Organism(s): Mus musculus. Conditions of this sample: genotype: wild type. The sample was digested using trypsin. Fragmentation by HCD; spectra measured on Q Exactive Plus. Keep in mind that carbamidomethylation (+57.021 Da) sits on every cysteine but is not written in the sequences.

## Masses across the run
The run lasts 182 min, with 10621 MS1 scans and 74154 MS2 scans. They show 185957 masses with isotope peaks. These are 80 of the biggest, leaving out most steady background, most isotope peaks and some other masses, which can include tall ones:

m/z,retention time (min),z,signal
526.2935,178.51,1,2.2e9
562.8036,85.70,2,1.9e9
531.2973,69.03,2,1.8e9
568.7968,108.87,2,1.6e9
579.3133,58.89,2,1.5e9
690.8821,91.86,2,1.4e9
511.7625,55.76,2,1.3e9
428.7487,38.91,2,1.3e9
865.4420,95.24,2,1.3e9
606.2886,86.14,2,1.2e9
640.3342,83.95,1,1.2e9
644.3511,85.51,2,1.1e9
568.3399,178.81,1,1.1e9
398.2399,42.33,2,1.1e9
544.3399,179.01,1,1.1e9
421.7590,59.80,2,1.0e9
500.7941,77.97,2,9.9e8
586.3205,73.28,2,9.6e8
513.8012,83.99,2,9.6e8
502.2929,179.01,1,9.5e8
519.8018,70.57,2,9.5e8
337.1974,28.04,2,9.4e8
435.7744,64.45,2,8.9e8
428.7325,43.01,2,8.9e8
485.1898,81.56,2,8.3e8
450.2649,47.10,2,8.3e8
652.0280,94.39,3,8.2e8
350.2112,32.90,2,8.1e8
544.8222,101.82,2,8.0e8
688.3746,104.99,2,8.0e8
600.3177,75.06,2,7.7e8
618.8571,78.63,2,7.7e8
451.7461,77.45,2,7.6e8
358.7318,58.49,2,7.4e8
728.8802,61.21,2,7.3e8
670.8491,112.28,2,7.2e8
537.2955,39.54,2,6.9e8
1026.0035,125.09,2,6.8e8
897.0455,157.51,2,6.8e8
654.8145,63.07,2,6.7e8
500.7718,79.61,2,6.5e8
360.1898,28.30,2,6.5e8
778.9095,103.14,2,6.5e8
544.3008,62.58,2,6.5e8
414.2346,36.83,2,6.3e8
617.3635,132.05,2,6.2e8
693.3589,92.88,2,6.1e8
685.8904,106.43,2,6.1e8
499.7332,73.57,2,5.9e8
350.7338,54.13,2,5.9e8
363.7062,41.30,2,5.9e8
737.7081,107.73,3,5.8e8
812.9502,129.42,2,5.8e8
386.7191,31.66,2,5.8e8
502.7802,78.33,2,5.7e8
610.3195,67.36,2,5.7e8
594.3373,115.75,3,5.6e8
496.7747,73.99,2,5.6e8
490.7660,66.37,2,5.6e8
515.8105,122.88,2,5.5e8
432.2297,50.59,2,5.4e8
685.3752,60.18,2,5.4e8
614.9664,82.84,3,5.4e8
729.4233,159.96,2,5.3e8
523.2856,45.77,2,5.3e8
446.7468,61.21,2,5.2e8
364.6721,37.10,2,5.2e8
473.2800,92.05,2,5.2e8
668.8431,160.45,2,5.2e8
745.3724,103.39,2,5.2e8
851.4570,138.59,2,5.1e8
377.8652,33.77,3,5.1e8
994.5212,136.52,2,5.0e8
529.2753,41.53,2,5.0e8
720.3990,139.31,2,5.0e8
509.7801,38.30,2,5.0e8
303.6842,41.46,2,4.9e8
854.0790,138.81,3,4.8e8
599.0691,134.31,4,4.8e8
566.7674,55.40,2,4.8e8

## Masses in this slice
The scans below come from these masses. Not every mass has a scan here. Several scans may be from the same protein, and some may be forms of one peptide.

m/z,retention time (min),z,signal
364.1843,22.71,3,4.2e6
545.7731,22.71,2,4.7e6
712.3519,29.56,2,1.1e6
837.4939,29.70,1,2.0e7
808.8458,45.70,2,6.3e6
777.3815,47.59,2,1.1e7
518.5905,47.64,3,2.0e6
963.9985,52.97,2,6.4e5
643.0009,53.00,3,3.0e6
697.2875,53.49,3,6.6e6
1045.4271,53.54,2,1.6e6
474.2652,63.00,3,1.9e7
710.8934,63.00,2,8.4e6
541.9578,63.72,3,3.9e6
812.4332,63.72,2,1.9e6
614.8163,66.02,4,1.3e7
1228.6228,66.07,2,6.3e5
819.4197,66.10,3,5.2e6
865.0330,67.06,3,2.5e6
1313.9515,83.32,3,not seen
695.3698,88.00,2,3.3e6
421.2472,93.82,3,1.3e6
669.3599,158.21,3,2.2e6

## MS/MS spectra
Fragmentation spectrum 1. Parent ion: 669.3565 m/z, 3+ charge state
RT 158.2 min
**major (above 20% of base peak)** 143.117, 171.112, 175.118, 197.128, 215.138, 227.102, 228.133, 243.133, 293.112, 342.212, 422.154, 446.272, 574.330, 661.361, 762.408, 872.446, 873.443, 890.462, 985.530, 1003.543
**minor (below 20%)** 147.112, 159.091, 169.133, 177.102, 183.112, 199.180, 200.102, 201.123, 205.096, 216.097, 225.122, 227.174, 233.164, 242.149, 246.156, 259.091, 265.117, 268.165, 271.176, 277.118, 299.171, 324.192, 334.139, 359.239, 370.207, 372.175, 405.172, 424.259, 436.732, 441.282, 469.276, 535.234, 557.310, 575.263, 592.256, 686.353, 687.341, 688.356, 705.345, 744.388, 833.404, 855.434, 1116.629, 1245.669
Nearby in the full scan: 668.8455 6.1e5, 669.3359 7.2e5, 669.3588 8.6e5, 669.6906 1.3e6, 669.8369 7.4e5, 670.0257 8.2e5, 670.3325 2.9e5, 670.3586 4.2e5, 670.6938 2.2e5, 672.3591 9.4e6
Matches:
#1 GLGAAVYEEILQTSQSIAR (prob. 0.99)
Protein: Protein bassoon (Bsn, O88737)
Peak identities: 143.117 (a2+) | 171.112 (b2+) | 175.118 (y1+) | 183.112 (int(SI-H2O)) | 199.180 (int(IL-CO)) | 200.102 (int(GAA)) | 201.123 (int(SI)) | 215.138 (int(EI-CO)) | 216.097 (int(SQ)) | 225.122 (int(EI-H2O)) | 227.174 (int(IL)) | 228.133 (b3+) | 242.149 (int(LQ)) | 243.133 (int(EI)) | 246.156 (y2+) | 259.091 (int(EE)) | 265.117 (int(YE-CO)) | 271.176 (a4+) | 293.112 (int(YE)) | 299.171 (b4+) | 342.212 (y3-NH3+) | 359.239 (y3+) | 370.207 (b5+) | 372.175 (int(EEI)) | 422.154 (int(YEE)) | 436.732 (y8-H2O++) | 441.282 (a6+) | 446.272 (y4+) | 469.276 (b6+) | 535.234 (int(YEEI)) | 574.330 (y5+) | 661.361 (y6+) | 762.408 (y7+) | 873.443 (y8-NH3+) | 890.462 (y8+) | 1003.543 (y9+) | 1116.629 (y10+) | 1245.669 (y11+)

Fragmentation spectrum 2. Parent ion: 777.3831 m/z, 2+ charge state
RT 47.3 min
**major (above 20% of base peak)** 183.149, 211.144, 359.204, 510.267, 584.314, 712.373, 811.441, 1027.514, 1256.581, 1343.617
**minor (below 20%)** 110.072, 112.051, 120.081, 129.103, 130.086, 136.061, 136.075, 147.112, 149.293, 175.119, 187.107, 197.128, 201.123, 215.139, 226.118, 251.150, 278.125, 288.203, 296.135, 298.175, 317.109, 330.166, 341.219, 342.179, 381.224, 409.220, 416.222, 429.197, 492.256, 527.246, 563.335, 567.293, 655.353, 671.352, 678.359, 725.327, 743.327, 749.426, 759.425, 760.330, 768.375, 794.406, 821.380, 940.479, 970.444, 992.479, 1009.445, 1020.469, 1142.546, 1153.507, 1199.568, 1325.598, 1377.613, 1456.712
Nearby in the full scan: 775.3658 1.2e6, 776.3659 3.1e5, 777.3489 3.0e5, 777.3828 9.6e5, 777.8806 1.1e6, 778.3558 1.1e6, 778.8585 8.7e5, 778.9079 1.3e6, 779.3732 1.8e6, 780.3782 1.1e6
Matches:
#1 PLSGGDSEVGAPQPSR (prob. 0.99)
Protein: Protein bassoon (Bsn, O88737)
Peak identities: 175.119 (y1+) | 183.149 (a2+) | 201.123 (int(LS)) | 211.144 (b2+) | 226.118 (int(PQ)) | 298.175 (b3+) | 317.109 (int(SGGD)) | 342.179 (y3-NH3+) | 359.204 (y3+) | 527.246 (b6+) | 567.293 (y5-NH3+) | 584.314 (y5+) | 655.353 (y6+) | 712.373 (y7+) | 743.327 (b8+) | 768.375 (parent-H2O++) | 794.406 (y8-NH3+) | 811.441 (y8+) | 940.479 (y9+) | 970.444 (b11+) | 1027.514 (y10+) | 1142.546 (y11+) | 1199.568 (y12+) | 1256.581 (y13+) | 1325.598 (y14-H2O+) | 1343.617 (y14+) | 1456.712 (y15+)

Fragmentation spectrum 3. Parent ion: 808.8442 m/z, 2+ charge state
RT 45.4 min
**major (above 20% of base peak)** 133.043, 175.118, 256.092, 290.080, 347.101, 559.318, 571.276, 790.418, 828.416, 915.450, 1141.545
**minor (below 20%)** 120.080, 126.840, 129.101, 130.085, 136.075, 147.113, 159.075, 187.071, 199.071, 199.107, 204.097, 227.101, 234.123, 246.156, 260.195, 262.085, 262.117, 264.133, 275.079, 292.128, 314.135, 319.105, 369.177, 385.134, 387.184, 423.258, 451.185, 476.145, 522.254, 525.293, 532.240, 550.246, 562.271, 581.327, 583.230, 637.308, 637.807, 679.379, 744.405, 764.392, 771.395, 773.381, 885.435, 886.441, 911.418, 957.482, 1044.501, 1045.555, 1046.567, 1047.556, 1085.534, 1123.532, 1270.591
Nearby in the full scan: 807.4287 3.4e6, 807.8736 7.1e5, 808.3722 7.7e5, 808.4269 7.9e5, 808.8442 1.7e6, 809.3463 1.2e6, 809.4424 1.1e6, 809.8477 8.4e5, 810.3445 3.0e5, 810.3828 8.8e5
Matches:
#1 DACEPESGPDPSTVR (prob. 0.99)
Protein: Protein bassoon (Bsn, O88737)
Peak identities: 133.043 (imm. C(cam)) | 159.075 (a2+) | 175.118 (y1+) | 187.071 (b2+) | 199.107 (int(EP-CO)) | 227.101 (int(EP)) | 262.085 (int(CE-CO)) | 290.080 (int(CE)) | 314.135 (int(PES)) | 319.105 (a3+) | 347.101 (b3+) | 476.145 (b4+) | 559.318 (y5+) | 562.271 (y11-H2O++) | 571.276 (y11++) | 583.230 (int(PESGPD)) | 771.395 (y7+) | 828.416 (y8+) | 915.450 (y9+) | 1044.501 (y10+) | 1123.532 (y11-H2O+) | 1141.545 (y11+) | 1270.591 (y12+)

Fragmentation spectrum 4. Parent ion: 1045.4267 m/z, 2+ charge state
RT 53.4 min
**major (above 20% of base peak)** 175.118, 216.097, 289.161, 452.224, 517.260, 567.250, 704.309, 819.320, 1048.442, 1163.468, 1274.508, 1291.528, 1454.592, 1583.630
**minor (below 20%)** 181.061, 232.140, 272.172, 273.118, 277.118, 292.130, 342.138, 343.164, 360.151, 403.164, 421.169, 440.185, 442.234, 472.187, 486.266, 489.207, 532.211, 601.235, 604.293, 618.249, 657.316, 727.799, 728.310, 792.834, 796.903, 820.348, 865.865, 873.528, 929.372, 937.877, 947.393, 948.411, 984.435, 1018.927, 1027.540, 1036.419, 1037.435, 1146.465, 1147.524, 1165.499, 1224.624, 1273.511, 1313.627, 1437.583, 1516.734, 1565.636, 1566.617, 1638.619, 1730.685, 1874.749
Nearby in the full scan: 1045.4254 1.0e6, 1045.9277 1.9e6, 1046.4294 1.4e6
Matches:
#1 SQGSFEYQDTQDHDYGGR (prob. 0.99)
Protein: Protein bassoon (Bsn, O88737)
Peak identities: 175.118 (y1+) | 216.097 (b2+) | 232.140 (y2+) | 273.118 (b3+) | 277.118 (int(FE)) | 289.161 (y3+) | 292.130 (int(YQ)) | 342.138 (b4-H2O+) | 360.151 (b4+) | 421.169 (int(EYQ)) | 452.224 (y4+) | 489.207 (b5-H2O+) | 567.250 (y5+) | 618.249 (b6-H2O+) | 704.309 (y6+) | 727.799 (y12++) | 937.877 (y16++) | 947.393 (y8+) | 1036.419 (parent-H2O++) | 1048.442 (y9+) | 1163.468 (y10+) | 1273.511 (y11-H2O+) | 1274.508 (y11-NH3+) | 1291.528 (y11+) | 1454.592 (y12+) | 1566.617 (y13-NH3+) | 1583.630 (y13+) | 1638.619 (b14+) | 1730.685 (y14+) | 1874.749 (y16+)

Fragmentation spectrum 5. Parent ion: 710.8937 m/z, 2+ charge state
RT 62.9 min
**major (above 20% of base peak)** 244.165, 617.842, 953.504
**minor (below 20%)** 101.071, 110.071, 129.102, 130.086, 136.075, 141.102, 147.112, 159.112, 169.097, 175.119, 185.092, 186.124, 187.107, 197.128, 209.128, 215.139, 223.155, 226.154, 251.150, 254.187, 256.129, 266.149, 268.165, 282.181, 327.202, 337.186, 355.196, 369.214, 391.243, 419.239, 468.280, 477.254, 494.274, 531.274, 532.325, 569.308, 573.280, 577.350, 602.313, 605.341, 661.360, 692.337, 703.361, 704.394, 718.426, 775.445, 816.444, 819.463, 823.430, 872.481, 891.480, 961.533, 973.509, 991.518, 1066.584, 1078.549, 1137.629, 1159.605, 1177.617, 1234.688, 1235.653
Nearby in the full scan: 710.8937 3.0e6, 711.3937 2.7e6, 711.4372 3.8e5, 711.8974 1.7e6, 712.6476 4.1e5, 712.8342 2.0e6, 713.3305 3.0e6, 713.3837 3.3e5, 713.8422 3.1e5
Matches:
#1 VSPAIHITAATDPK (prob. 0.99)
Protein: Protein bassoon (Bsn, O88737)
Peak identities: 110.071 (imm. H) | 129.102 (y1-H2O+) | 130.086 (y1-NH3+) | 147.112 (y1+) | 159.112 (a2+) | 169.097 (b2-H2O+) | 185.092 (int(SP)) | 187.107 (b2+) | 197.128 (int(IT-H2O)) | 215.139 (int(IT)) | 223.155 (int(IH-CO)) | 226.154 (y2-H2O+) | 244.165 (y2+) | 251.150 (int(IH)) | 256.129 (int(SPA)) | 266.149 (b3-H2O+) | 282.181 (int(PAI)) | 327.202 (a4+) | 337.186 (b4-H2O+) | 355.196 (b4+) | 369.214 (int(SPAI)) | 419.239 (int(PAIH)) | 468.280 (b5+) | 477.254 (y9++) | 531.274 (y5+) | 532.325 (int(PAIHI)) | 602.313 (y6+) | 605.341 (b6+) | 617.842 (y12++) | 661.360 (y13++) | 703.361 (y7+) | 718.426 (b7+) | 816.444 (y8+) | 819.463 (b8+) | 953.504 (y9+) | 1066.584 (y10+) | 1137.629 (y11+) | 1159.605 (b12-H2O+) | 1177.617 (b12+) | 1234.688 (y12+)

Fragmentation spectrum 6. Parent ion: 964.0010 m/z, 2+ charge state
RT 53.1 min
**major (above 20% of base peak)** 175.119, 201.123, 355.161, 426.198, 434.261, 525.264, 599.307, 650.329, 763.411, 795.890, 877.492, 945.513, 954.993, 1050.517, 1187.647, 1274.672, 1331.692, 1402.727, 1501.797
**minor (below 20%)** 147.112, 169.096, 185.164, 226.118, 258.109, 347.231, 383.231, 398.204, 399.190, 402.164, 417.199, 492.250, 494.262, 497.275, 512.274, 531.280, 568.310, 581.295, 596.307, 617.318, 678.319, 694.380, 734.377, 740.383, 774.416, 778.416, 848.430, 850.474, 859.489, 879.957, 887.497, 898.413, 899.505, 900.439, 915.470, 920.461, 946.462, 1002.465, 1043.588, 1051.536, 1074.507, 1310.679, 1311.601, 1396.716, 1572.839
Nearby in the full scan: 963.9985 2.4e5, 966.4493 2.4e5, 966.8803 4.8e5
Matches:
#1 PAGEAVAGSGSGVLSRPASEK (prob. 0.99)
Protein: Protein bassoon (Bsn, O88737)
Peak identities: 147.112 (y1+) | 169.096 (b2+) | 201.123 (int(LS)) | 226.118 (b3+) | 258.109 (int(AGE)) | 355.161 (b4+) | 398.204 (a5+) | 417.199 (y4-NH3+) | 426.198 (b5+) | 497.275 (a6+) | 525.264 (b6+) | 531.280 (y5+) | 568.310 (a7+) | 596.307 (b7+) | 774.416 (y7+) | 778.416 (y17-NH3++) | 879.957 (y19++) | 887.497 (y8+) | 915.470 (y20++) | 954.993 (parent-H2O++) | 1043.588 (y10+) | 1187.647 (y12+) | 1274.672 (y13+) | 1331.692 (y14+) | 1396.716 (b16+) | 1402.727 (y15+) | 1501.797 (y16+) | 1572.839 (y17+)

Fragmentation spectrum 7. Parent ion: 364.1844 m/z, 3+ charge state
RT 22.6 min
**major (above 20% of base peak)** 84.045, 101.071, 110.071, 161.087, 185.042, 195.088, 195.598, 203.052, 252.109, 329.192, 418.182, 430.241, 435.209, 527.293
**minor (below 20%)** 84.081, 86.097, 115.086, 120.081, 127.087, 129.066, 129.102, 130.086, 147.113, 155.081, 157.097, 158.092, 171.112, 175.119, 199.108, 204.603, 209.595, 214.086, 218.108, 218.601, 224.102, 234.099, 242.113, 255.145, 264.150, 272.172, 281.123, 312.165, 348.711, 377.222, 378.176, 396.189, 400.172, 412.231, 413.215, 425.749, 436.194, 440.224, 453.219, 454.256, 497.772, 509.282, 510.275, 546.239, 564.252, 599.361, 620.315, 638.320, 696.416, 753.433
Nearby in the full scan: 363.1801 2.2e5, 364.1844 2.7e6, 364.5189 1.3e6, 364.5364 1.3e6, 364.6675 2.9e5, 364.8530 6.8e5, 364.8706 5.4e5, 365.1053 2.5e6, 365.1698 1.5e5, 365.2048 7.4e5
Matches:
#1 HGGPSQPTGPR (prob. 0.99)
Protein: Protein bassoon (Bsn, O88737)
Peak identities: 84.045 (imm. Q-NH3) | 101.071 (imm. Q) | 110.071 (imm. H) | 127.087 (int(GP-CO)) | 155.081 (int(GP)) | 158.092 (y1-NH3+) | 171.112 (int(PT-CO)) | 175.119 (y1+) | 195.088 (b2+) | 199.108 (int(PT)) | 209.595 (b5-H2O++) | 218.601 (b5++) | 224.102 (int(GPS-H2O)) | 234.099 (b3-H2O+) | 242.113 (int(GPS)) | 252.109 (b3+) | 255.145 (y2-NH3+) | 264.150 (y5++) | 272.172 (y2+) | 312.165 (y3-NH3+) | 329.192 (y3+) | 412.231 (y4-H2O+) | 413.215 (y4-NH3+) | 418.182 (b5-H2O+) | 430.241 (y4+) | 436.194 (b5+) | 440.224 (y9-NH3++) | 509.282 (y5-H2O+) | 527.293 (y5+) | 546.239 (b6-H2O+) | 564.252 (b6+) | 638.320 (y6-NH3+)

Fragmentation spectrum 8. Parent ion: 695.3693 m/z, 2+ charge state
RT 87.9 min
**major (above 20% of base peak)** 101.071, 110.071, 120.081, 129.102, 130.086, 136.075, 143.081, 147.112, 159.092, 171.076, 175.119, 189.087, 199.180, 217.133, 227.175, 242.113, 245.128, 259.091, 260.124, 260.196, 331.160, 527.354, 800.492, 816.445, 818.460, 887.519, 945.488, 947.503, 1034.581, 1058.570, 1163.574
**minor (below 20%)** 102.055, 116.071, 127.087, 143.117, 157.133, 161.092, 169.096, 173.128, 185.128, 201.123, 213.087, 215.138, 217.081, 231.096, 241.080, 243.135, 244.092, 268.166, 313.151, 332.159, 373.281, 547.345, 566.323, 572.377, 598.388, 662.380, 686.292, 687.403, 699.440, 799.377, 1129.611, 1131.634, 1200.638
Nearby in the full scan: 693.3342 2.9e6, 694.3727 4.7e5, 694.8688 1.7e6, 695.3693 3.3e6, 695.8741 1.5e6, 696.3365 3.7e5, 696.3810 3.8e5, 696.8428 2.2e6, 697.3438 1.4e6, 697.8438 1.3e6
Matches:
#1 EEPFSTTAPAVIK (prob. 0.99)
Protein: Protein bassoon (Bsn, O88737)
Peak identities: 102.055 (a1+) | 120.081 (imm. F) | 129.102 (y1-H2O+) | 130.086 (y1-NH3+) | 147.112 (y1+) | 231.096 (a2+) | 241.080 (b2-H2O+) | 259.091 (b2+) | 260.196 (y2+) | 268.166 (int(PAV)) | 332.159 (int(PFS)) | 527.354 (y5+) | 566.323 (y11++) | 598.388 (y6+) | 699.440 (y7+) | 800.492 (y8+) | 887.519 (y9+) | 1034.581 (y10+) | 1131.634 (y11+)
Probably co-isolated: STAALEEDAQILK, 2+, precursor 694.87. Ions: 189.087 (b2+) | 260.124 (b3+) | 331.160 (b4+) | 373.281 (y3+) | 572.377 (y5+) | 687.403 (y6+) | 816.445 (y7+) | 945.488 (y8+) | 1058.570 (y9+) | 1129.611 (y10+) | 1200.638 (y11+)

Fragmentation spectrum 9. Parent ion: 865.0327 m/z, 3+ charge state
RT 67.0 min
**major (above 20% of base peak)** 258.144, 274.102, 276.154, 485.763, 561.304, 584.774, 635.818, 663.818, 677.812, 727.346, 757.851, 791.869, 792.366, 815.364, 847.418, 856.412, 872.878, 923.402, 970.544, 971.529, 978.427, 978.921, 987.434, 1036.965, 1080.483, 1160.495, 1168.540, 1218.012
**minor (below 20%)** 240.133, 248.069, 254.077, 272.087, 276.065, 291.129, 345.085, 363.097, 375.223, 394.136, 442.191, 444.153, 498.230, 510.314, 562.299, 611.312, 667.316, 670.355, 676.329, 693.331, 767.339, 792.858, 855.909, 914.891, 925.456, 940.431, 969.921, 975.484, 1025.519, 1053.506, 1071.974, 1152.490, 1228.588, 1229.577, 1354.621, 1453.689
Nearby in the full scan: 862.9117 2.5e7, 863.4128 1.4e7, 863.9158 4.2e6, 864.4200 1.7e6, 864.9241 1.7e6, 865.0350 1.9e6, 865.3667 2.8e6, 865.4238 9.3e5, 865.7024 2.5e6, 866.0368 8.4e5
Matches:
#1 SADCSVQTDDEDNADWEQPVRR (prob. 0.99)
Protein: Protein bassoon (Bsn, O88737)
Peak identities: 248.069 (int(CS)) | 274.102 (b3+) | 276.065 (int(DC)) | 345.085 (int(DCS-H2O)) | 363.097 (int(DCS)) | 485.763 (y7++) | 510.314 (y4-NH3+) | 635.818 (y10++) | 693.331 (y11++) | 757.851 (y12++) | 815.364 (y13++) | 872.878 (y14++) | 914.891 (y15-NH3++) | 923.402 (y15++) | 978.427 (y16-H2O++) | 978.921 (y16-NH3++) | 987.434 (y16++) | 1036.965 (y17++) | 1071.974 (y18-NH3++) | 1080.483 (y18++) | 1160.495 (y19++) | 1218.012 (y20++)

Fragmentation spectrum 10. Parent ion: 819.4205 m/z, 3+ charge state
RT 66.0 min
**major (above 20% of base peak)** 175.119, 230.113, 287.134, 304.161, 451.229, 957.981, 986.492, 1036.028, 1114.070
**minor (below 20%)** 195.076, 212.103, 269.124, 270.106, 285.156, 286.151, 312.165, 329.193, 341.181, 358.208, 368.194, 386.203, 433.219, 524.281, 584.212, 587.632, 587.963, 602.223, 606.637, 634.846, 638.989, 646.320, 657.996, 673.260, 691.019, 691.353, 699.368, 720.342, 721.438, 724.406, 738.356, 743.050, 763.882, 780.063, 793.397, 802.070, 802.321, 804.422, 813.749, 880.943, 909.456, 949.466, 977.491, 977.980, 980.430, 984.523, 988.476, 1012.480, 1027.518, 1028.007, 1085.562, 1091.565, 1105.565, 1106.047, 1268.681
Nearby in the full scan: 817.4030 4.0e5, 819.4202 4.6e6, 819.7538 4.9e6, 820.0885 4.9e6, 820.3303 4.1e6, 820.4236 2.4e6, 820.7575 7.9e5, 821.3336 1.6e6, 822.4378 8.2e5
Matches:
#1 TQGVVGPGPHEEQRPYPQGLPGR (prob. 0.99)
Protein: Protein bassoon (Bsn, O88737)
Peak identities: 175.119 (y1+) | 212.103 (b2-H2O+) | 230.113 (b2+) | 269.124 (b3-H2O+) | 270.106 (b3-NH3+) | 285.156 (int(QGV)) | 287.134 (b3+) | 312.165 (y3-NH3+) | 329.193 (y3+) | 358.208 (a4+) | 368.194 (b4-H2O+) | 386.203 (b4+) | 524.281 (b6-H2O+) | 634.846 (y11++) | 699.368 (y12++) | 724.406 (y7+) | 743.050 (y21+++) | 763.882 (y13++) | 813.749 (parent-NH3+++) | 880.943 (y15++) | 909.456 (y16++) | 949.466 (y17-NH3++) | 957.981 (y17++) | 977.491 (y18-H2O++) | 977.980 (y18-NH3++) | 984.523 (y9+) | 986.492 (y18++) | 1027.518 (y19-NH3++) | 1036.028 (y19++) | 1085.562 (y20++) | 1105.565 (y21-NH3++) | 1114.070 (y21++) | 1268.681 (y11+)

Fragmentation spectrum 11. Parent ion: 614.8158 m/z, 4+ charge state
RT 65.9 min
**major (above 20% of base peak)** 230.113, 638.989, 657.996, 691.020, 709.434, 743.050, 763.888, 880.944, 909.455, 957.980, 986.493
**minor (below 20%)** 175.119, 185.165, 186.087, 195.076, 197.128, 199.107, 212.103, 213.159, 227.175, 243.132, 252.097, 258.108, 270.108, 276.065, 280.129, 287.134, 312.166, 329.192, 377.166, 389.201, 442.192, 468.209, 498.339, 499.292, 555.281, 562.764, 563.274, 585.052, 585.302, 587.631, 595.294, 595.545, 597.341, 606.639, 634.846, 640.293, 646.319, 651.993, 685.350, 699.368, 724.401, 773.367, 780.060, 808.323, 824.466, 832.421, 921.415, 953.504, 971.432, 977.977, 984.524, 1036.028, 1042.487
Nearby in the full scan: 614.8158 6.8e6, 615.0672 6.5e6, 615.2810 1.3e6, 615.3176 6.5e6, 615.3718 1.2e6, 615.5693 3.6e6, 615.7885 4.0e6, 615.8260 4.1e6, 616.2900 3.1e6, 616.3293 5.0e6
Same neutral mass as scan 10, in a different charge state and at about the same time. The peaks in common include scan 10's y12++, y13++, y15++, y16++, y17++, y18++, y19++ and y21+++.
Matches:
#1 TQGVVGPGPHEEQRPYPQGLPGR (prob. 0.99)
Protein: Protein bassoon (Bsn, O88737)
Peak identities: 175.119 (y1+) | 186.087 (int(QG)) | 212.103 (b2-H2O+) | 230.113 (b2+) | 258.108 (int(EQ)) | 270.108 (b3-NH3+) | 287.134 (b3+) | 312.166 (y3-NH3+) | 329.192 (y3+) | 555.281 (y14+++) | 587.631 (y15+++) | 606.639 (y16+++) | 634.846 (y11++) | 638.989 (y17+++) | 657.996 (y18+++) | 691.020 (y19+++) | 699.368 (y12++) | 743.050 (y21+++) | 763.888 (y13++) | 832.421 (y14++) | 880.944 (y15++) | 909.455 (y16++) | 957.980 (y17++) | 977.977 (y18-NH3++) | 984.524 (y9+) | 986.493 (y18++) | 1036.028 (y19++) | 1042.487 (b11-NH3+)

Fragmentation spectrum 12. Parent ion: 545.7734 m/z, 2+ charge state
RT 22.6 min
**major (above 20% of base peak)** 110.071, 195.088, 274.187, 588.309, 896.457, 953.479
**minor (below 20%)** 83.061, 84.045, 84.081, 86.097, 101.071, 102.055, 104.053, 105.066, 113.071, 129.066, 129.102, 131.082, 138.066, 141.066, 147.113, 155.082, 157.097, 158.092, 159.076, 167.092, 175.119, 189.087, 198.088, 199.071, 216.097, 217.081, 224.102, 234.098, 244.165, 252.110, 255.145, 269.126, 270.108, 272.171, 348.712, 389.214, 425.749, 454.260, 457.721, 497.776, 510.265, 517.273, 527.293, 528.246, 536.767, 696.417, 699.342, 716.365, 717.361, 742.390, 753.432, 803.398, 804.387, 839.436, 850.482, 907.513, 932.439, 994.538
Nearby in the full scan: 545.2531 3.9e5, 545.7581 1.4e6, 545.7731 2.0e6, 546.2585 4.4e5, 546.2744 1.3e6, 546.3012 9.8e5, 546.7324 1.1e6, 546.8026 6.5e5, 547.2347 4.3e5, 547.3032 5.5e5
The same neutral mass as scan 7, in a different charge state and at about the same time. The peaks in common include scan 7's b2+, b3+, y1+, y2+ and y5+.
Matches:
#1 HGGPSQPTGPR (prob. 0.99)
Protein: Protein bassoon (Bsn, O88737)
Peak identities: 84.045 (imm. Q-NH3) | 101.071 (imm. Q) | 110.071 (imm. H) | 131.082 (int(TG-CO)) | 141.066 (int(TG-H2O)) | 155.082 (int(GP)) | 158.092 (y1-NH3+) | 159.076 (int(TG)) | 167.092 (a2+) | 175.119 (y1+) | 195.088 (b2+) | 198.088 (int(SQ-H2O)) | 216.097 (int(SQ)) | 234.098 (b3-H2O+) | 252.110 (b3+) | 255.145 (y2-NH3+) | 272.171 (y2+) | 510.265 (y5-NH3+) | 527.293 (y5+) | 536.767 (parent-H2O++) | 742.390 (y7+) | 839.436 (y8+) | 896.457 (y9+) | 953.479 (y10+)

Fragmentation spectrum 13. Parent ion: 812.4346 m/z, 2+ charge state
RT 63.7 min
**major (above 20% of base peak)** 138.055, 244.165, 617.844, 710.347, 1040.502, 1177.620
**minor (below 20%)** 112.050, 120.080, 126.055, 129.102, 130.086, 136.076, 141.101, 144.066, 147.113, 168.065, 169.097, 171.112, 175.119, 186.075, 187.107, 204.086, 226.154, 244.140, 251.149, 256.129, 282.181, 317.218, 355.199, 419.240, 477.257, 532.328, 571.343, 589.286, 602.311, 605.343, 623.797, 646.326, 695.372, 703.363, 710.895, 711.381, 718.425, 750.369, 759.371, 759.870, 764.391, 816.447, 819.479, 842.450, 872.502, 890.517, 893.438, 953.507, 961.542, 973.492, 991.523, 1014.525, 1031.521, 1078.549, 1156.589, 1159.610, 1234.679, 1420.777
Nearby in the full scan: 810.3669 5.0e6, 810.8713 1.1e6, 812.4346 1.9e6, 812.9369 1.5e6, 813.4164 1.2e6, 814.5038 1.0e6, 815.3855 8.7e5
Matches:
#1 VSPAIHITAATDPK with O-linked sugar of composition HexNAc1 (+203.079 Da) (unlocalised) (prob. 0.90)
Protein: Protein bassoon (Bsn, O88737)
Peak identities: 129.102 (y1-H2O+) | 130.086 (y1-NH3+) | 138.055 (oxonium HexNAc fragment) | 144.066 (oxonium HexNAc fragment) | 147.113 (y1+) | 168.065 (oxonium HexNAc-2H2O) | 169.097 (b2-H2O+) | 186.075 (oxonium HexNAc-H2O) | 187.107 (b2+) | 204.086 (oxonium HexNAc) | 226.154 (y2-H2O+) | 244.165 (y2+) | 251.149 (int(IH)) | 256.129 (int(SPA)) | 282.181 (int(PAI)) | 355.199 (b4+) | 419.240 (int(PAIH)) | 477.257 (y9++) | 532.328 (int(PAIHI)) | 602.311 (y6+) | 605.343 (b6+) | 617.844 (y12++) | 703.363 (y7+) | 710.895 (Y0++) | 718.425 (b7+) | 816.447 (y8+) | 819.479 (b8+) | 872.502 (b9-H2O+) | 890.517 (b9+) | 953.507 (y9+) | 961.542 (b10+) | 1159.610 (b12-H2O+) | 1177.620 (b12+) | 1234.679 (y12+) | 1420.777 (Y0+)

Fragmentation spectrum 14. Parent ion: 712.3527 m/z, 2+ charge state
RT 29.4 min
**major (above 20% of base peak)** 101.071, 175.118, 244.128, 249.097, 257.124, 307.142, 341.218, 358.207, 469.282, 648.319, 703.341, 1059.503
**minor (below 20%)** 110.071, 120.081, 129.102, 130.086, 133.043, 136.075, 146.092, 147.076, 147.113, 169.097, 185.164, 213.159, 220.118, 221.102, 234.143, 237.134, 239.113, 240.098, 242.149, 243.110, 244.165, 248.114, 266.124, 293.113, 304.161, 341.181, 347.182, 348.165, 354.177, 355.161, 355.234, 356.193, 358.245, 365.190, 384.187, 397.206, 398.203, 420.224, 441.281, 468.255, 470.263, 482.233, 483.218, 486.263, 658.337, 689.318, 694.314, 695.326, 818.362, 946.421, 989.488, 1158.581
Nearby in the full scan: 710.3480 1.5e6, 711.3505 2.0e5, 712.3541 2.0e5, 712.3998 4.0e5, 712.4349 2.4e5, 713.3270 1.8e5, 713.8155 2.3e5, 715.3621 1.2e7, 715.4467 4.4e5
Matches:
#1 QHVLQQ[Deamidated]QQEER (prob. 0.85)
#2 QHVLQQQ[Deamidated]QEER (prob. 0.05)
#3 QHVLQQQQ[Deamidated]EER (prob. 0.05)
Localization is not certain.
Protein: Protein bassoon (Bsn, O88737)
Peak identities for the leading candidate: 101.071 (a1+) | 110.071 (imm. H) | 175.118 (y1+) | 248.114 (b2-H2O+) | 249.097 (b2-NH3+) | 266.124 (b2+) | 304.161 (y2+) | 341.218 (int(VLQ)) | 347.182 (b3-H2O+) | 348.165 (b3-NH3+) | 365.190 (b3+) | 470.263 (int(VLQQ[Deamidated])) | 648.319 (y10++) | 689.318 (y5+) | 703.341 (parent-H2O++) | 818.362 (y6+) | 946.421 (y7+) | 1059.503 (y8+) | 1158.581 (y9+)

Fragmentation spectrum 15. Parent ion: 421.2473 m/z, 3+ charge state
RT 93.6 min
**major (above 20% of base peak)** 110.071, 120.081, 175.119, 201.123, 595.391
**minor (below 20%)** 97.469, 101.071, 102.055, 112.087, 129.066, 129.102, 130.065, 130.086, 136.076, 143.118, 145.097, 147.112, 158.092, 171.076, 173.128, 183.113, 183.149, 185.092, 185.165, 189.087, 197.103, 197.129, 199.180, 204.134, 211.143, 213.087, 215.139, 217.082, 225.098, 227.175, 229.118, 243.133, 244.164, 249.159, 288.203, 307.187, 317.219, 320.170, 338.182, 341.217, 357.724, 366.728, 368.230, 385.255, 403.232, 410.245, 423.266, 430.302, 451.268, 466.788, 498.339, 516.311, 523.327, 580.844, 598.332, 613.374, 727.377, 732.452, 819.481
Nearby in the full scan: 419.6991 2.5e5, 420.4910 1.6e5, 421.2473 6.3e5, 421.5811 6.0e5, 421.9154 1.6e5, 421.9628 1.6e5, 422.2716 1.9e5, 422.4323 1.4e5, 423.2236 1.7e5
Matches:
#1 TDLLSHPLPLR (prob. 0.99)
Protein: Protein bassoon (Bsn, O88737)
Peak identities: 110.071 (imm. H) | 112.087 (imm. R-NH3) | 158.092 (y1-NH3+) | 173.128 (int(LS-CO)) | 175.119 (y1+) | 183.113 (int(LS-H2O)) | 183.149 (int(PL-CO)) | 189.087 (a2+) | 197.103 (int(SH-CO)) | 199.180 (int(LL-CO)) | 201.123 (int(LS)) | 211.143 (int(PL)) | 217.082 (b2+) | 225.098 (int(SH)) | 227.175 (int(LL)) | 229.118 (int(DL)) | 288.203 (y2+) | 320.170 (int(LSH-H2O)) | 338.182 (int(LSH)) | 366.728 (y6++) | 368.230 (y3-NH3+) | 385.255 (y3+) | 410.245 (y7++) | 451.268 (int(LLSH)) | 466.788 (y8++) | 498.339 (y4+) | 523.327 (y9++) | 580.844 (y10++) | 595.391 (y5+) | 732.452 (y6+) | 819.481 (y7+)

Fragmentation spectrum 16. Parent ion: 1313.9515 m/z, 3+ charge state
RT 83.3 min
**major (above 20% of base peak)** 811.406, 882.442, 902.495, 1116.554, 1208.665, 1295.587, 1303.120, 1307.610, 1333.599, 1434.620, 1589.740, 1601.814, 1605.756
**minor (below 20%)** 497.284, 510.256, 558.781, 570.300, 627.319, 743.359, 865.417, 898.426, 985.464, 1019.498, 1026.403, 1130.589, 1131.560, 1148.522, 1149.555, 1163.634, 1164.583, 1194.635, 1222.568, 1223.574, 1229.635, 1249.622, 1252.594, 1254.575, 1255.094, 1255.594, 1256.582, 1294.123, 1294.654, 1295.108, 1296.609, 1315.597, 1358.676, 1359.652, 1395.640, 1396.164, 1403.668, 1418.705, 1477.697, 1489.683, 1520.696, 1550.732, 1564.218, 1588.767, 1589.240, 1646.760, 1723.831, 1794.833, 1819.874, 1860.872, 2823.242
Matches:
#1 SPSTSSTIHSYGQPPTTANYGSQTEELPHAPSGPPGSGR via the M+2 peak (prob. 0.90)
Protein: Protein bassoon (Bsn, O88737)
Peak identities: 510.256 (y11++) | 558.781 (y12++) | 570.300 (y6+) | 627.319 (y7+) | 743.359 (b8-H2O+) | 811.406 (y9+) | 865.417 (b17++) | 882.442 (y10+) | 898.426 (b9+) | 985.464 (b10+) | 1019.498 (y11+) | 1116.554 (y12+) | 1148.522 (b11+) | 1229.635 (y13+) | 1254.575 (y25++) | 1294.123 (y26-H2O++) | 1303.120 (y26++) | 1307.610 (parent-NH3+++) | 1315.597 (b13-H2O+) | 1333.599 (b13+) | 1358.676 (y14+) | 1395.640 (y28++) | 1520.696 (y30++) | 1564.218 (b30++) | 1588.767 (y16+) | 1589.240 (y31++) | 1589.740 (y31++ 13C) | 1860.872 (y19+)

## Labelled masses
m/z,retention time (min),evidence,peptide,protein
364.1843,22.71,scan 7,HGGPSQPTGPR,Bsn
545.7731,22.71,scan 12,HGGPSQPTGPR,Bsn
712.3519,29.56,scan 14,QHVLQQ[Deamidated]QQEER (site uncertain),Bsn
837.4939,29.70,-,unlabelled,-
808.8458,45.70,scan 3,DACEPESGPDPSTVR,Bsn
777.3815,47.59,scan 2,PLSGGDSEVGAPQPSR,Bsn
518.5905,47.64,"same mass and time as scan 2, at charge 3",PLSGGDSEVGAPQPSR,Bsn
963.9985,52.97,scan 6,PAGEAVAGSGSGVLSRPASEK,Bsn
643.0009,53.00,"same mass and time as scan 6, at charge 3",PAGEAVAGSGSGVLSRPASEK,Bsn
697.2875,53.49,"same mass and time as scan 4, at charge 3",SQGSFEYQDTQDHDYGGR,Bsn
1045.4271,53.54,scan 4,SQGSFEYQDTQDHDYGGR,Bsn
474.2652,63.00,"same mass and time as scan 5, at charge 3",VSPAIHITAATDPK,Bsn
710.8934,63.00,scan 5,VSPAIHITAATDPK,Bsn
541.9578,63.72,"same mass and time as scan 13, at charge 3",VSPAIHITAATDPK with O-linked sugar of composition HexNAc1 (+203.079 Da); the site is not settled,Bsn
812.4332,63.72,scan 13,VSPAIHITAATDPK with O-linked sugar of composition HexNAc1 (+203.079 Da); the site is not settled,Bsn
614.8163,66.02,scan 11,TQGVVGPGPHEEQRPYPQGLPGR,Bsn
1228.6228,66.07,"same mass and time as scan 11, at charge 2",TQGVVGPGPHEEQRPYPQGLPGR,Bsn
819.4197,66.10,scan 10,TQGVVGPGPHEEQRPYPQGLPGR,Bsn
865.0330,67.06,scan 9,SADCSVQTDDEDNADWEQPVRR,Bsn
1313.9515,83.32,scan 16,SPSTSSTIHSYGQPPTTANYGSQTEELPHAPSGPPGSGR via the M+2 peak,Bsn
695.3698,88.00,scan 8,EEPFSTTAPAVIK,Bsn
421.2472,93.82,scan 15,TDLLSHPLPLR,Bsn
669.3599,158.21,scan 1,GLGAAVYEEILQTSQSIAR,Bsn

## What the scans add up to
- Scans 1, 2, 3, 4, 5, 6, 7, 8, 9, 10, 11, 12, 13, 14, 15 and 16: 13 peptides of Protein bassoon (Bsn, O88737). These scans cover residues 1222-1250, 1262-1280, 1414-1452, 1458-1473, 1962-1984, 2054-2064, 2312-2324, 2344-2364, 2432-2442, 2572-2586, 2615-2636 and 2693-2706 of its 3942 residues.